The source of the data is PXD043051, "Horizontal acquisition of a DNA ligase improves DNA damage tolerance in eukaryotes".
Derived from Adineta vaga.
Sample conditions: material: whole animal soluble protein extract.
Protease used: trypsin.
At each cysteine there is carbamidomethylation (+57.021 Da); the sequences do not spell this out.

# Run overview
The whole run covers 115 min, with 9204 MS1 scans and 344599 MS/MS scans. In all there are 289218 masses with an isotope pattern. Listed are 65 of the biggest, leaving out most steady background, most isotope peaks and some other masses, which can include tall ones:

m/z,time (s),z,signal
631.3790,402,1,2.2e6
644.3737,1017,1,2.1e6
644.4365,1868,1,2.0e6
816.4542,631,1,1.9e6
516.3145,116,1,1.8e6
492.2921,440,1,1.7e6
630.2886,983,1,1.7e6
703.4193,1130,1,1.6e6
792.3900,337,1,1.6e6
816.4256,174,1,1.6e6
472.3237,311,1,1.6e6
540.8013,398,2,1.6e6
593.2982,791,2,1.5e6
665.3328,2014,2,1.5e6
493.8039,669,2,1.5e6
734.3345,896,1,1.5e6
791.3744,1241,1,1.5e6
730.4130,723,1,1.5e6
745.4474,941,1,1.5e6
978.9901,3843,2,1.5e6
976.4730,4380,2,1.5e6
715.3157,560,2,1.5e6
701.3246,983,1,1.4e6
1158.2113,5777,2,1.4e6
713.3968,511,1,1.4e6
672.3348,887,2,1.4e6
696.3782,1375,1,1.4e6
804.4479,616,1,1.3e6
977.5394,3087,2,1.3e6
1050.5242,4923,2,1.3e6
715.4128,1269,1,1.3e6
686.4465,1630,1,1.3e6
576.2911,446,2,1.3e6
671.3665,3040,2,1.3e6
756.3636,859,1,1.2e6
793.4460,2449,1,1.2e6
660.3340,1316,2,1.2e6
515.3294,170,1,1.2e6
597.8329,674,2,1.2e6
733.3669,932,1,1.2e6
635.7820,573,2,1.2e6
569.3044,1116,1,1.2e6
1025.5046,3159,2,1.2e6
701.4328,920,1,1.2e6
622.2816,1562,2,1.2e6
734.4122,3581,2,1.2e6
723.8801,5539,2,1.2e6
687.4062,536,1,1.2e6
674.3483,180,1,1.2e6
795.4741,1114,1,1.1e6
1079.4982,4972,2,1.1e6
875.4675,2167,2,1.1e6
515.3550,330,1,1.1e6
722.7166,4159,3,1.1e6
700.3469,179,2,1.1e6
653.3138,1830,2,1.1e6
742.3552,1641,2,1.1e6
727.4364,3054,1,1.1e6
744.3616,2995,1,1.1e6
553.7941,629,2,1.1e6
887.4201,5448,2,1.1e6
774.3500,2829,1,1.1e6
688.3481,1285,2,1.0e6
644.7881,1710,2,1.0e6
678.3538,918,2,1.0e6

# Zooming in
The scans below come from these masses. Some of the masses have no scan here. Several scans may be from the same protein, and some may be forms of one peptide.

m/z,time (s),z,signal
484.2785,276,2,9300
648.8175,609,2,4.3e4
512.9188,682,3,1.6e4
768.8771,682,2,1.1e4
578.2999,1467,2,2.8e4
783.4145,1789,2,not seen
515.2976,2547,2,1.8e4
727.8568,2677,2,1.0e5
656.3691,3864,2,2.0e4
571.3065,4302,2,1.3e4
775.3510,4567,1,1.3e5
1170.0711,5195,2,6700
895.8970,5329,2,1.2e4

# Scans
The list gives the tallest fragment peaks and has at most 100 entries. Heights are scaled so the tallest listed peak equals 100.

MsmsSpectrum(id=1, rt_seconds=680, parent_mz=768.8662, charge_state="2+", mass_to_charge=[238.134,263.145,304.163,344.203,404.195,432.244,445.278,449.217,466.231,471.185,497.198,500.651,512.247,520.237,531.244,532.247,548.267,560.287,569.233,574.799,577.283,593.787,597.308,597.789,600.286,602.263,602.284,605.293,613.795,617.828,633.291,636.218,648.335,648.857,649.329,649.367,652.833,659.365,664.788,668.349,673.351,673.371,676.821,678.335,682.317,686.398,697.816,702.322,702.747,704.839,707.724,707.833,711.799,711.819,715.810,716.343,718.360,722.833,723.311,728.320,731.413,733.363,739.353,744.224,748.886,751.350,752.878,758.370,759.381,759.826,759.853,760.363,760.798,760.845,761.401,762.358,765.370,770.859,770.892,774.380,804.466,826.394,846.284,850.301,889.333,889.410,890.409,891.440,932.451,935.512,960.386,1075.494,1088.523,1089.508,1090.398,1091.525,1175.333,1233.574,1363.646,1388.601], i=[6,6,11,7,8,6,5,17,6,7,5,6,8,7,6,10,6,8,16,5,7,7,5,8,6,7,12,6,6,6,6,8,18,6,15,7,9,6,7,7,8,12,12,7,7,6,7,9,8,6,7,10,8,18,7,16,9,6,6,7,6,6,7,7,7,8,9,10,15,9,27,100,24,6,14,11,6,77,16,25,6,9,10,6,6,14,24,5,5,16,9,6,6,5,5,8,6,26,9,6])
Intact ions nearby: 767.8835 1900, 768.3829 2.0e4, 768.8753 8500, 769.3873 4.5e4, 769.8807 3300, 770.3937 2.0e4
Plausible peptides: {"RYEPIDDKTDER": "90%"}
Annotated peaks: 304.163 (y2), 520.237 (y4), 648.335 (y5), 1088.523 (y9), 449.217 (b3), 774.380 (b6), 889.410 (b7), 1233.574 (b10), 600.286 (y10-H2O++), 682.317 (y11-NH3++), 760.363 (p-NH3++)

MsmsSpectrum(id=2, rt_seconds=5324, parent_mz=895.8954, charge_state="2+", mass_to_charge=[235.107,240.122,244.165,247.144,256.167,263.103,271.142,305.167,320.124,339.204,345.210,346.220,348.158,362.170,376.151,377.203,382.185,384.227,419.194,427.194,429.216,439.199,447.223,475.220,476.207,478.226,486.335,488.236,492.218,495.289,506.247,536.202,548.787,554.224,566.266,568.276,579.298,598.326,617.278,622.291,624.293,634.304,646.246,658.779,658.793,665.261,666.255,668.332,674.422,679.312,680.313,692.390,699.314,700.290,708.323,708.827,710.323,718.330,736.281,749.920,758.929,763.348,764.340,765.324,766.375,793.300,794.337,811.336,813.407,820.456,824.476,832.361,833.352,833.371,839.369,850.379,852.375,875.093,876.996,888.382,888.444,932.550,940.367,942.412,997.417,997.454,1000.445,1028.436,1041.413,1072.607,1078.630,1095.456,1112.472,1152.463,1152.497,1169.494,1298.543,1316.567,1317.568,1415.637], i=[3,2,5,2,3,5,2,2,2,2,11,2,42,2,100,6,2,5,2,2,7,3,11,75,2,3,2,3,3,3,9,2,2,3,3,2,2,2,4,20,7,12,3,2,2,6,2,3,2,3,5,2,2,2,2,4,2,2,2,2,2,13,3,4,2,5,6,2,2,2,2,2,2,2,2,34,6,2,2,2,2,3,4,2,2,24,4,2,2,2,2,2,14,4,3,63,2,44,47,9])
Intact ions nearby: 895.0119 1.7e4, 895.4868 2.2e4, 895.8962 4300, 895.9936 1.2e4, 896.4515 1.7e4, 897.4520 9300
Plausible peptides: {"[+42.0106]-ADFVFGDFSEQETEK": "99%"}
Annotated peaks: 377.203 (y3), 506.247 (y4), 634.304 (y5), 763.348 (y6), 850.379 (y7), 997.454 (y8), 1112.472 (y9), 1169.494 (y10), 1316.567 (y11), 658.779 (y11++), 1415.637 (y12), 708.323 (y12++), 839.369 (y14++), 376.151 (b3), 475.220 (b4), 622.291 (b5), 679.312 (b6), 794.337 (b7), 1028.436 (b9), 488.236 (y4-H2O), 617.278 (y5-NH3), 832.361 (y7-H2O), 833.352 (y7-NH3), 1095.456 (y9-NH3), 1152.463 (y10-NH3), 1298.543 (y11-H2O), 699.314 (y12-H2O++), 348.158 (a3), 447.223 (a4), 1000.445 (a9), 235.107 (int(FS)), 247.144 (int(FV)), 263.103 (int(DF)), 320.124 (int(FGD)), 362.170 (int(DFV)), 419.194 (int(VFGD)), 1317.568 (y11 isotope)

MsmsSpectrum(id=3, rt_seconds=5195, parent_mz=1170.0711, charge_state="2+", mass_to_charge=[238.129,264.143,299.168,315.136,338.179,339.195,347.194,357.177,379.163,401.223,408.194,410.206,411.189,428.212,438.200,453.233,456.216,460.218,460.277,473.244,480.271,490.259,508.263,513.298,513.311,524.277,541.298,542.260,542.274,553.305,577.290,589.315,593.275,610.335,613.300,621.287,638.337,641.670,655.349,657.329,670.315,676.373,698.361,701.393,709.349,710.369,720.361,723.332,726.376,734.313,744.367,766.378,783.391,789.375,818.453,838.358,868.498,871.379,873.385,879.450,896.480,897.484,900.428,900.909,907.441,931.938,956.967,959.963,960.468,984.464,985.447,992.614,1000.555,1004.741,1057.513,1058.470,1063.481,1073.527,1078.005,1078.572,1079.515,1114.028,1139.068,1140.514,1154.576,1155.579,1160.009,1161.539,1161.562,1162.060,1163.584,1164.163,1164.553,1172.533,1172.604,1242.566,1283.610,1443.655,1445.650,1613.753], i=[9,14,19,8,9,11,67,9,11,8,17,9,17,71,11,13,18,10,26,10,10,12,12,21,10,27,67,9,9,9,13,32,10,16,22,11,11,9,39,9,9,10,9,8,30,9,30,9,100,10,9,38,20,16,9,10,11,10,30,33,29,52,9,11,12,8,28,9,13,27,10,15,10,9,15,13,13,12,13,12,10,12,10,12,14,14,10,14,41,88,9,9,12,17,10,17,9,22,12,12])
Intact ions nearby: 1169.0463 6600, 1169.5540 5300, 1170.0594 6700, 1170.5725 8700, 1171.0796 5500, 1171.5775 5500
Plausible peptides: {"ALNEINAGICEGLTYMEIAQ[+0.9840]K": "90%"}
Annotated peaks: 347.194 (y3), 460.277 (y4), 589.315 (y5), 720.361 (y6), 984.464 (y8), 1154.576 (y10), 1283.610 (y11), 1443.655 (y12), 1613.753 (y14), 1078.005 (y19++), 299.168 (b3), 428.212 (b4), 541.298 (b5), 655.349 (b6), 726.376 (b7), 783.391 (b8), 896.480 (b9), 1242.566 (b12), 410.206 (b4-H2O), 411.189 (b4-NH3), 524.277 (b5-NH3), 709.349 (b7-NH3), 766.378 (b8-NH3), 879.450 (b9-NH3), 1161.562 (p-NH3++), 357.177 (int(LNE)), 1155.579 (y10 isotope), 1162.060 (p-NH3++ isotope)

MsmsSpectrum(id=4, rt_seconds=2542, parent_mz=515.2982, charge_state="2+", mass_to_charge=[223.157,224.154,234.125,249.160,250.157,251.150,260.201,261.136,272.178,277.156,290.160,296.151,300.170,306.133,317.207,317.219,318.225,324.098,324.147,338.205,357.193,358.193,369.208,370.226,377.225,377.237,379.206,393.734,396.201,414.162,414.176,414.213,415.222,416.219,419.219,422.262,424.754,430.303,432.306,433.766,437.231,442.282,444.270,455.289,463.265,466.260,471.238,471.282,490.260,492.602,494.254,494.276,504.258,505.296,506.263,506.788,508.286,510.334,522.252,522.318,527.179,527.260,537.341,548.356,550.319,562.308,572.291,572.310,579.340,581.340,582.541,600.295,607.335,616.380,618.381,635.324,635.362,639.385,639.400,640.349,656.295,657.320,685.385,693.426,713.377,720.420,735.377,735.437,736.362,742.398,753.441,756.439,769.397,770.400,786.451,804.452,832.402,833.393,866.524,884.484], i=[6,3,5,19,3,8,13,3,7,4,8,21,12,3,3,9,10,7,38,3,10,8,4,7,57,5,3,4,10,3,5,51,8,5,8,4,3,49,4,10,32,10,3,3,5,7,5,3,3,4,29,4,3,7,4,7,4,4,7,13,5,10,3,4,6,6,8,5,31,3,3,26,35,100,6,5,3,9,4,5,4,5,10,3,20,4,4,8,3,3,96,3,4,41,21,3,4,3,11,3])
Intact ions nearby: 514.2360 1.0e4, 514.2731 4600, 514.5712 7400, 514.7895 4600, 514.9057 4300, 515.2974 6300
Plausible peptides: {"YLHWIGIK": "99%"}
Annotated peaks: 260.201 (y2), 317.219 (y3), 430.303 (y4), 616.380 (y5), 753.441 (y6), 377.225 (y6++), 866.524 (y7), 433.766 (y7++), 277.156 (b2), 414.213 (b3), 600.295 (b4), 713.377 (b5), 357.193 (b5++), 770.400 (b6), 396.201 (b3-H2O), 249.160 (a2), 685.385 (a5), 506.788 (p-NH3++), 223.157 (int(LH-CO)), 251.150 (int(LH)), 272.178 (int(WI-CO)), 296.151 (int(HW-CO)), 300.170 (int(WI)), 324.147 (int(HW)), 437.231 (int(LHW)), 494.254 (int(HWIG)), 550.319 (int(LHWI))

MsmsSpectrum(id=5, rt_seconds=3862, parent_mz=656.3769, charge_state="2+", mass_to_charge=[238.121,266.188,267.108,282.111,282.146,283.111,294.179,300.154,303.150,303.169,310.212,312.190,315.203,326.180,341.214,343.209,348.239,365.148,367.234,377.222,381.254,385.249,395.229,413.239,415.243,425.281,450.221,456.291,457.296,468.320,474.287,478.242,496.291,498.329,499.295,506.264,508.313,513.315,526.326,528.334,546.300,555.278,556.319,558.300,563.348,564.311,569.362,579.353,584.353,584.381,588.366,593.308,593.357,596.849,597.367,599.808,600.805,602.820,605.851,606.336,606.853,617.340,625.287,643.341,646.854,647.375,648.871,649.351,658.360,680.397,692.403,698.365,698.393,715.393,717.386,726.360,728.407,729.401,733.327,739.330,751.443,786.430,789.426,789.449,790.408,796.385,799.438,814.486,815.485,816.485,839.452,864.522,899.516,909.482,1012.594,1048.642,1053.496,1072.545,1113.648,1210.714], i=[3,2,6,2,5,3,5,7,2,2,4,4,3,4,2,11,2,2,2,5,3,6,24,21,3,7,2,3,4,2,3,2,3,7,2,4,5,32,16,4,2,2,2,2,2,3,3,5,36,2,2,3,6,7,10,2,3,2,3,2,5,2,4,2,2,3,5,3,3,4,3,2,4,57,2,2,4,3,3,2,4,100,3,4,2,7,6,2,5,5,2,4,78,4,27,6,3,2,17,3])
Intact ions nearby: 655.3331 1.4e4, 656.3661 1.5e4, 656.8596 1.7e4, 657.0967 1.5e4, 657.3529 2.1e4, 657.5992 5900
Plausible peptides: {"TPTIIAMAGLPAR": "99%"}
Annotated peaks: 343.209 (y3), 456.291 (y4), 513.315 (y5), 584.353 (y6), 715.393 (y7), 786.430 (y8), 899.516 (y9), 1012.594 (y10), 1113.648 (y11), 1210.714 (y12), 605.851 (y12++), 300.154 (b3), 413.239 (b4), 526.326 (b5), 597.367 (b6), 728.407 (b7), 799.438 (b8), 326.180 (y3-NH3), 496.291 (y5-NH3), 698.365 (y7-NH3), 596.849 (y12-H2O++), 282.146 (b3-H2O), 395.229 (b4-H2O), 508.313 (b5-H2O), 579.353 (b6-H2O), 498.329 (a5), 647.375 (p-H2O++), 312.190 (int(PTI))

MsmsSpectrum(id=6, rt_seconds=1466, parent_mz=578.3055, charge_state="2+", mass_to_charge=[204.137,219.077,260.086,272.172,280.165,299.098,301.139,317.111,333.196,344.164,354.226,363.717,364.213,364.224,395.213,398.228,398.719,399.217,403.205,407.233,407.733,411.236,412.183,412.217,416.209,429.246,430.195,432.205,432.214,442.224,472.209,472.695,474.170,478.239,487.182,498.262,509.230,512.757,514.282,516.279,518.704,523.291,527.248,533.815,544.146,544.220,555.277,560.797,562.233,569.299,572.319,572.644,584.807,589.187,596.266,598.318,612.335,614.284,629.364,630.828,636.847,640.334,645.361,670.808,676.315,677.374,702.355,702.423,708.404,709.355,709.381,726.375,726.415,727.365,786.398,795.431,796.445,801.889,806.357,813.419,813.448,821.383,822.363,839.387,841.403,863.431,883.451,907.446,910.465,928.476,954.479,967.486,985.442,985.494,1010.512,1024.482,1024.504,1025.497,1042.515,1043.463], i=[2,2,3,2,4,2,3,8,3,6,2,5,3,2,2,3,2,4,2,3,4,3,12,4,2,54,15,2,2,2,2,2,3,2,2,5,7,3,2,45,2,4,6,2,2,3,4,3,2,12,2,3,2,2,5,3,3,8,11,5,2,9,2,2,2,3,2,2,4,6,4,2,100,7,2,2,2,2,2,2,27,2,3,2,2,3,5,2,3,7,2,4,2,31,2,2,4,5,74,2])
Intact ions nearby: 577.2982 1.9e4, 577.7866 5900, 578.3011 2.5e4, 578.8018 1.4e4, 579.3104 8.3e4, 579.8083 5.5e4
Plausible peptides: {"IGGDSPLSPQGK": "99%"}
Annotated peaks: 204.137 (y2), 429.246 (y4), 516.279 (y5), 629.364 (y6), 726.415 (y7), 363.717 (y7++), 813.448 (y8), 407.233 (y8++), 928.476 (y9), 985.494 (y10), 1042.515 (y11), 430.195 (b5), 527.248 (b6), 640.334 (b7), 727.365 (b8), 411.236 (y4-H2O), 412.217 (y4-NH3), 498.262 (y5-H2O), 612.335 (y6-NH3), 708.404 (y7-H2O), 709.381 (y7-NH3), 795.431 (y8-H2O), 398.228 (y8-H2O++), 398.719 (y8-NH3++), 910.465 (y9-H2O), 967.486 (y10-H2O), 1024.504 (y11-H2O), 1025.497 (y11-NH3), 512.757 (y11-H2O++), 412.183 (b5-H2O), 509.230 (b6-H2O), 709.355 (b8-H2O), 569.299 (p-H2O++), 317.111 (int(GGDS)), 523.291 (int(PLSPQ))

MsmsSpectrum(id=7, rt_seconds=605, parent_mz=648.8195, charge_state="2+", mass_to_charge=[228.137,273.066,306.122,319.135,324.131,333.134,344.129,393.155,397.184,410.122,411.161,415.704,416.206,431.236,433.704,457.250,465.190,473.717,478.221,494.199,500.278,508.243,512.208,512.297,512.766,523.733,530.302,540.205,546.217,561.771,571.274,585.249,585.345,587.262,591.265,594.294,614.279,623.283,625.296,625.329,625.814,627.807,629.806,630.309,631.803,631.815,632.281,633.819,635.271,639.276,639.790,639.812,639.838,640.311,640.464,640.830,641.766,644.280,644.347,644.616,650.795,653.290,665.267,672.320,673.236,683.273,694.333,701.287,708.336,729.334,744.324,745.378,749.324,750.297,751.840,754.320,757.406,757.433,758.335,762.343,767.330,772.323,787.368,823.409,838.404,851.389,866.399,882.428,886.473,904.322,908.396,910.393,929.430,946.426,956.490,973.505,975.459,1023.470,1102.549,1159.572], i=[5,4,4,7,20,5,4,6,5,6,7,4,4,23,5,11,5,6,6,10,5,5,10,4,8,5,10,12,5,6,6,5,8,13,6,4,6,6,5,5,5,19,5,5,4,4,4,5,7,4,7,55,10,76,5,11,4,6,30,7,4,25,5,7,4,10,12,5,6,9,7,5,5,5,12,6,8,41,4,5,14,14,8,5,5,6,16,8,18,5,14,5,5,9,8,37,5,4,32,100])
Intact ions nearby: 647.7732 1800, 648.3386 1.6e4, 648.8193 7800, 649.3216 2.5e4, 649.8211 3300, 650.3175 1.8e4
Plausible peptides: {"HGESELNVQQR": "99%"}
Annotated peaks: 431.236 (y3), 530.302 (y4), 644.347 (y5), 757.433 (y6), 886.473 (y7), 973.505 (y8), 1102.549 (y9), 1159.572 (y10), 324.131 (b3), 411.161 (b4), 540.205 (b5), 653.290 (b6), 767.330 (b7), 866.399 (b8), 433.704 (b8++), 512.297 (y4-H2O), 306.122 (b3-H2O), 393.155 (b4-H2O), 749.324 (b7-H2O), 512.208 (a5), 625.296 (a6), 838.404 (a8), 639.812 (p-H2O++), 640.311 (p-NH3++)

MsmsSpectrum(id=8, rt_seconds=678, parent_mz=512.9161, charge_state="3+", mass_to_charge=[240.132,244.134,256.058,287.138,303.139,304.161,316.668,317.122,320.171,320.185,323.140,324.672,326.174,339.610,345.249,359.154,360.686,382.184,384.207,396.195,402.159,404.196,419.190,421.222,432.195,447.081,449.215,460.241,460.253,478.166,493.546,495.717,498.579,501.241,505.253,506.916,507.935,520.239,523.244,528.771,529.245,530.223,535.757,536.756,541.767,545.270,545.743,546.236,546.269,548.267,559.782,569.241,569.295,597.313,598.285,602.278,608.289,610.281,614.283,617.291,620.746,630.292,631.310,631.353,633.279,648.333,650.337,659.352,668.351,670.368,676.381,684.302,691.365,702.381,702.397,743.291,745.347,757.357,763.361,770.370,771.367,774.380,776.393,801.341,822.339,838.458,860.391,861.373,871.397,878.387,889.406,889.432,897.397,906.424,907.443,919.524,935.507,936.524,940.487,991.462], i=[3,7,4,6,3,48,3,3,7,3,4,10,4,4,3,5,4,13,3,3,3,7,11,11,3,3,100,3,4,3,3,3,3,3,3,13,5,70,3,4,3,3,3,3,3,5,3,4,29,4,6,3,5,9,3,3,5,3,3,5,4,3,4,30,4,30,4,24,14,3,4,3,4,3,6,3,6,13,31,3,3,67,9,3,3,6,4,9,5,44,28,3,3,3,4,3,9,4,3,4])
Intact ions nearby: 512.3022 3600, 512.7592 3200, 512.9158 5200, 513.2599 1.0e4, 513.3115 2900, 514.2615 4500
Same neutral mass as scan 1, at another charge and at about the same time. Shared peaks include scan 1's b3, b6, b7, y2, y4 and y5.
Plausible peptides: {"RYEPIDDKTDER": "99%"}
Annotated peaks: 304.161 (y2), 419.190 (y3), 520.239 (y4), 648.333 (y5), 324.672 (y5++), 763.361 (y6), 382.184 (y6++), 878.387 (y7), 991.462 (y8), 320.171 (b2), 449.215 (b3), 546.269 (b4), 659.352 (b5), 774.380 (b6), 889.406 (b7), 559.782 (b9++), 617.291 (b10++), 287.138 (y2-NH3), 402.159 (y3-NH3), 631.310 (y5-NH3), 745.347 (y6-H2O), 535.757 (y9-H2O++), 529.245 (b4-NH3), 757.357 (b6-NH3), 871.397 (b7-H2O), 608.289 (b10-H2O++), 421.222 (a3), 506.916 (p-H2O+++), 326.174 (int(PID)), 359.154 (int(DDK)), 569.295 (int(PIDDK))

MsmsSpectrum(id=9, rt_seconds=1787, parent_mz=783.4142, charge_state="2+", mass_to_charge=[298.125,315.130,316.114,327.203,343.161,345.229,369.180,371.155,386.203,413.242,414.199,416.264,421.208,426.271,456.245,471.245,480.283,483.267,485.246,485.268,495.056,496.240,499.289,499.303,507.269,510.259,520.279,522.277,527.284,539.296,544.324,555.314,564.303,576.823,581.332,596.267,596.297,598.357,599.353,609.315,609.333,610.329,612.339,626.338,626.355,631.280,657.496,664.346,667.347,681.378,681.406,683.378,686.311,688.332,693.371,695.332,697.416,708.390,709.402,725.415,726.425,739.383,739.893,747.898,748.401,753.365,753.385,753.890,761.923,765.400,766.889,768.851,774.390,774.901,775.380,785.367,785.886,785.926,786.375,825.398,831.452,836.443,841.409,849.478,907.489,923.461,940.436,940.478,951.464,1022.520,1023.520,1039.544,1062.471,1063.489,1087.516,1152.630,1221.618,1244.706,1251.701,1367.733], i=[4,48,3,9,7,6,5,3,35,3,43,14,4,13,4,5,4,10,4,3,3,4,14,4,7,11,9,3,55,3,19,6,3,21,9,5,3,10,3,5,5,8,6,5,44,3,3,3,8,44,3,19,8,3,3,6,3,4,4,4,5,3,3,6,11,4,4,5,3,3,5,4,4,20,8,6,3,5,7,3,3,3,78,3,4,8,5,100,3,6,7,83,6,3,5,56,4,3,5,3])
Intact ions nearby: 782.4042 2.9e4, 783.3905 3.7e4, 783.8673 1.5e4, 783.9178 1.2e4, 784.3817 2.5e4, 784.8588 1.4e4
Plausible peptides: {"AENVLVVCHQAVAR": "99%"}
Annotated peaks: 345.229 (y3), 416.264 (y4), 544.324 (y5), 681.378 (y6), 841.409 (y7), 421.208 (y7++), 940.478 (y8), 1039.544 (y9), 520.279 (y9++), 1152.630 (y10), 576.823 (y10++), 1251.701 (y11), 683.378 (y12++), 747.898 (y13++), 315.130 (b3), 414.199 (b4), 527.284 (b5), 626.355 (b6), 725.415 (b7), 1022.520 (b9), 1221.618 (b11), 664.346 (y6-NH3), 923.461 (y8-NH3), 739.383 (y13-NH3++), 510.259 (b5-NH3), 609.333 (b6-NH3), 708.390 (b7-NH3), 386.203 (a4), 499.289 (a5), 598.357 (a6), 774.901 (p-NH3++), 327.203 (int(NVL)), 343.161 (int(ENV)), 426.271 (int(NVLV)), 456.245 (int(ENVL)), 1023.520 (b9 isotope)

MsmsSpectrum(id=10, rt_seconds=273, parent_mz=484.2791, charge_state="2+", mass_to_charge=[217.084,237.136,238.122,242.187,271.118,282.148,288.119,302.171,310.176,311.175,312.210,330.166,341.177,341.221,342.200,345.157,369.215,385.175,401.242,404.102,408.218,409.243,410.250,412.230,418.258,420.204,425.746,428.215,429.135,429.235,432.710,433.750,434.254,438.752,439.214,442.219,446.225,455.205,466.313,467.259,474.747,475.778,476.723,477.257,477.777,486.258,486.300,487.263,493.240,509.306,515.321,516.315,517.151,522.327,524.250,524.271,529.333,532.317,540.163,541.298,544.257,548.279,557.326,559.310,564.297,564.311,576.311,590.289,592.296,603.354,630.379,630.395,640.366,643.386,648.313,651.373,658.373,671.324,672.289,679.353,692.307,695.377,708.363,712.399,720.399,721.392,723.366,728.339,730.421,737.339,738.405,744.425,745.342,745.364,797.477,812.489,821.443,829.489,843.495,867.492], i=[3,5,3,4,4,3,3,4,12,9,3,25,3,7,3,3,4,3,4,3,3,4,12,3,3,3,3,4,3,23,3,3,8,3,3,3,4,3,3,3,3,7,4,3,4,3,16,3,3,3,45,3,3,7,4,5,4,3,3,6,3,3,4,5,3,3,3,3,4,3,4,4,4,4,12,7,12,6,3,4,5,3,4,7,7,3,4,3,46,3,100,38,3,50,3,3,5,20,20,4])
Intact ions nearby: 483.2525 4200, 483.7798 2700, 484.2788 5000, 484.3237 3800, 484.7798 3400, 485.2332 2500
Plausible peptides: {"TKSEIVYK": "99%"}
Annotated peaks: 310.176 (y2), 409.243 (y3), 522.327 (y4), 651.373 (y5), 738.405 (y6), 433.750 (y7++), 446.225 (b4), 559.310 (b5), 658.373 (b6), 821.443 (b7), 720.399 (y6-H2O), 428.215 (b4-H2O), 541.298 (b5-H2O), 640.366 (b6-H2O), 630.379 (a6), 330.166 (int(SEI)), 342.200 (int(EIV)), 429.235 (int(SEIV))

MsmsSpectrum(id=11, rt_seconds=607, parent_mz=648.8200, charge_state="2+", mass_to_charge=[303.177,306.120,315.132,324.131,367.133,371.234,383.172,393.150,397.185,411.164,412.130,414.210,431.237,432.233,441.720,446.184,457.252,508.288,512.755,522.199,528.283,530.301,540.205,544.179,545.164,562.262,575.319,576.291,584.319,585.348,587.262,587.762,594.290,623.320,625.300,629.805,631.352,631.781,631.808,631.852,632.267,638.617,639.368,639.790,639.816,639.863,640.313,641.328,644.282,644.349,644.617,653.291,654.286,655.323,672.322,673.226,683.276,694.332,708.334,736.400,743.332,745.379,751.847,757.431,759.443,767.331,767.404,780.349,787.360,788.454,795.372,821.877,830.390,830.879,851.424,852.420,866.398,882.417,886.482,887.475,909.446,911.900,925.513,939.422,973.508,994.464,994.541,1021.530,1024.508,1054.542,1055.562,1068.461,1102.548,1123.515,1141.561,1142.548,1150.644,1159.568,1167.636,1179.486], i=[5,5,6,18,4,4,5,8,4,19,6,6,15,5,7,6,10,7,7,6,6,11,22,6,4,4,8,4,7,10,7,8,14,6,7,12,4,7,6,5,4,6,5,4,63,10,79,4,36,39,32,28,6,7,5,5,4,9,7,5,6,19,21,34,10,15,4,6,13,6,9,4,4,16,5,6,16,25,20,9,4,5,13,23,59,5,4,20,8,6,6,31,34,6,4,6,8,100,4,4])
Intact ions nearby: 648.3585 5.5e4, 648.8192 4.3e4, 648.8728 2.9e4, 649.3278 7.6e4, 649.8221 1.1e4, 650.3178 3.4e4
Same precursor as scan 7 and at about the same time. Recurring here: that scan's y3, y4, y5, y6, y7, y8, y9 and y10.
Plausible peptides: {"HGESELNVQQR": "99%"}
Annotated peaks: 303.177 (y2), 431.237 (y3), 530.301 (y4), 644.349 (y5), 757.431 (y6), 886.482 (y7), 973.508 (y8), 1102.548 (y9), 1159.568 (y10), 324.131 (b3), 411.164 (b4), 540.205 (b5), 653.291 (b6), 767.331 (b7), 866.398 (b8), 994.464 (b9), 414.210 (y3-NH3), 1141.561 (y10-H2O), 1142.548 (y10-NH3), 306.120 (b3-H2O), 393.150 (b4-H2O), 522.199 (b5-H2O), 639.816 (p-H2O++), 640.313 (p-NH3++)
Another precursor seems to contribute: KLEHDIDGLKK/2 at m/z 648.37, with 508.288 (b4), 623.320 (b5), 736.400 (b6), 788.454 (y7), 851.424 (b7), 925.513 (y8), 1021.530 (b9), 1167.636 (y10)

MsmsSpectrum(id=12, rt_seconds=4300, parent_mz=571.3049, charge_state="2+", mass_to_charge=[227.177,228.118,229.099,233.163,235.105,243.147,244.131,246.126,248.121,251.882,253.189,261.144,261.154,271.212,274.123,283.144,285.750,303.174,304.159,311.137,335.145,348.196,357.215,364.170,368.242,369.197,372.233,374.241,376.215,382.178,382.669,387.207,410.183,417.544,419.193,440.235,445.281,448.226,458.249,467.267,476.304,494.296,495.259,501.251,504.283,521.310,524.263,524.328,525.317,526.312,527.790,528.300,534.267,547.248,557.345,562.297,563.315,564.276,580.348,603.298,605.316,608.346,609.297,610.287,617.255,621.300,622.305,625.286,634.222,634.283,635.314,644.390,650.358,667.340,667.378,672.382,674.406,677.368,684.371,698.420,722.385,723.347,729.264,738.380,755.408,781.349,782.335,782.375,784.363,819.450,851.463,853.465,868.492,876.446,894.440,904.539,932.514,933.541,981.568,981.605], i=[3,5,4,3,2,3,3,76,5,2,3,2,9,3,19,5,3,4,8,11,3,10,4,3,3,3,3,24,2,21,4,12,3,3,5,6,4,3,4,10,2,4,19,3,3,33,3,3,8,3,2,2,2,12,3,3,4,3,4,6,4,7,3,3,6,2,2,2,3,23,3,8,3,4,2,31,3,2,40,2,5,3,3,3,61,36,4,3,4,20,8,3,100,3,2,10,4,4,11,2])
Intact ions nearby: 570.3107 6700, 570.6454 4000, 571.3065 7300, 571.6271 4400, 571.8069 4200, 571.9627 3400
Plausible peptides: {"CILAYFLNK": "99%"}
Annotated peaks: 261.154 (y2), 374.241 (y3), 521.310 (y4), 684.371 (y5), 755.408 (y6), 868.492 (y7), 981.568 (y8), 274.123 (b2), 387.207 (b3), 458.249 (b4), 621.300 (b5), 243.147 (y2-H2O), 244.131 (y2-NH3), 357.215 (y3-NH3), 504.283 (y4-NH3), 667.340 (y5-NH3), 738.380 (y6-NH3), 851.463 (y7-NH3), 369.197 (b3-H2O), 440.235 (b4-H2O), 603.298 (b5-H2O), 246.126 (a2), 562.297 (p-H2O++), 227.177 (int(IL)), 283.144 (int(YF-CO)), 311.137 (int(YF)), 382.178 (int(AYF)), 495.259 (int(LAYF))

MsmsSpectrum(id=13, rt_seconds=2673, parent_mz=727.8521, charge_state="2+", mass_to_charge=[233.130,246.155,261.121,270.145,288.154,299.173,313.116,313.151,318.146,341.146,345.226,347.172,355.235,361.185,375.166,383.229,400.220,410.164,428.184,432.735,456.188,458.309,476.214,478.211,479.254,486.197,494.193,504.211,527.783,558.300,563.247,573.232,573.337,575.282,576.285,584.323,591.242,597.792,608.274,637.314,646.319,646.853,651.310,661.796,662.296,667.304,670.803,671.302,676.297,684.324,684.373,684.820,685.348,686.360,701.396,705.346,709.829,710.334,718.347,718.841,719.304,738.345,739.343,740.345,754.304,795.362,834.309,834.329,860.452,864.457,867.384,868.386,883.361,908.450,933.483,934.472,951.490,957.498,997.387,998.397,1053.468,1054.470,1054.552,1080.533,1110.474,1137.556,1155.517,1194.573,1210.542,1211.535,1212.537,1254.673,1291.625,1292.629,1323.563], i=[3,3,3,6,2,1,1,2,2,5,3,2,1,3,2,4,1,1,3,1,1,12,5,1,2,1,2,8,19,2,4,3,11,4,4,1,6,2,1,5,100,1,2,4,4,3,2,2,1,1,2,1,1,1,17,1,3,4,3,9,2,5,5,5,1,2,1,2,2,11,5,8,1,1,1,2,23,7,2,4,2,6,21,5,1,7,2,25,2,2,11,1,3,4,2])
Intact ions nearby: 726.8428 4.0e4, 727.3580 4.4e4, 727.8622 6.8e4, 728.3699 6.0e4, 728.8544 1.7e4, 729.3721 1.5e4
Plausible peptides: {"YPGGESYQDLVAR": "99%"}
Annotated peaks: 246.155 (y2), 345.226 (y3), 458.309 (y4), 573.337 (y5), 701.396 (y6), 864.457 (y7), 432.735 (y7++), 951.490 (y8), 1080.533 (y9), 1137.556 (y10), 1194.573 (y11), 597.792 (y11++), 1291.625 (y12), 646.319 (y12++), 261.121 (b2), 318.146 (b3), 375.166 (b4), 504.211 (b5), 591.242 (b6), 754.304 (b7), 997.387 (b9), 1110.474 (b10), 684.373 (y6-NH3), 933.483 (y8-H2O), 934.472 (y8-NH3), 637.314 (y12-H2O++), 486.197 (b5-H2O), 573.232 (b6-H2O), 233.130 (a2), 347.172 (a4), 563.247 (a6), 718.841 (p-H2O++), 341.146 (int(PGGE)), 1292.629 (y12 isotope)
Another precursor seems to contribute: LQGTWEYVDGER/2 at m/z 726.84, with 299.173 (b3), 361.185 (y3), 400.220 (b4), 476.214 (y4), 575.282 (y5), 738.345 (y6), 867.384 (y7), 1053.468 (y8), 1211.535 (y10)

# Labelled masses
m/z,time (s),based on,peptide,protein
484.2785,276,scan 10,TKSEIVYK,6-phosphofructo-2-kinase domain-containing protein (A0A814XV53)
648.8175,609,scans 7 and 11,HGESELNVQQR,6-phosphofructo-2-kinase domain-containing protein (A0A814XV53)
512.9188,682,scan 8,RYEPIDDKTDER,6-phosphofructo-2-kinase domain-containing protein (A0A814XV53)
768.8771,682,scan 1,RYEPIDDKTDER,6-phosphofructo-2-kinase domain-containing protein (A0A814XV53)
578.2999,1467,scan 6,IGGDSPLSPQGK,6-phosphofructo-2-kinase domain-containing protein (A0A814XV53)
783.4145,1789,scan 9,AENVLVVCHQAVAR,6-phosphofructo-2-kinase domain-containing protein (A0A814XV53)
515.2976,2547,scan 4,YLHWIGIK,6-phosphofructo-2-kinase domain-containing protein (A0A814XV53)
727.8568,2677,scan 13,YPGGESYQDLVAR,6-phosphofructo-2-kinase domain-containing protein (A0A814XV53)
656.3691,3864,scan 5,TPTIIAMAGLPAR,6-phosphofructo-2-kinase domain-containing protein (A0A814XV53)
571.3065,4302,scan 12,CILAYFLNK,6-phosphofructo-2-kinase domain-containing protein (A0A814XV53)
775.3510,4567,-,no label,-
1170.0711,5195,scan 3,ALNEINAGICEGLTYMEIAQ[+0.9840]K,6-phosphofructo-2-kinase domain-containing protein (A0A814XV53)
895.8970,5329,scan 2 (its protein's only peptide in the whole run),[+42.0106]-ADFVFGDFSEQETEK,ubiquitinyl hydrolase 1 (A0A815QM58) (rests on one peptide)

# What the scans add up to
- Scans 1, 3, 4, 5, 6, 7, 8, 9, 10, 11, 12 and 13: 10 peptides of 6-phosphofructo-2-kinase domain-containing protein (EDS130_LOCUS26408, A0A814XV53, Adineta ricciae). These scans cover residues 37-49, 61-68, 199-210, 256-278, 322-342, 359-371, 382-404 and 476-483 of its 513 residues.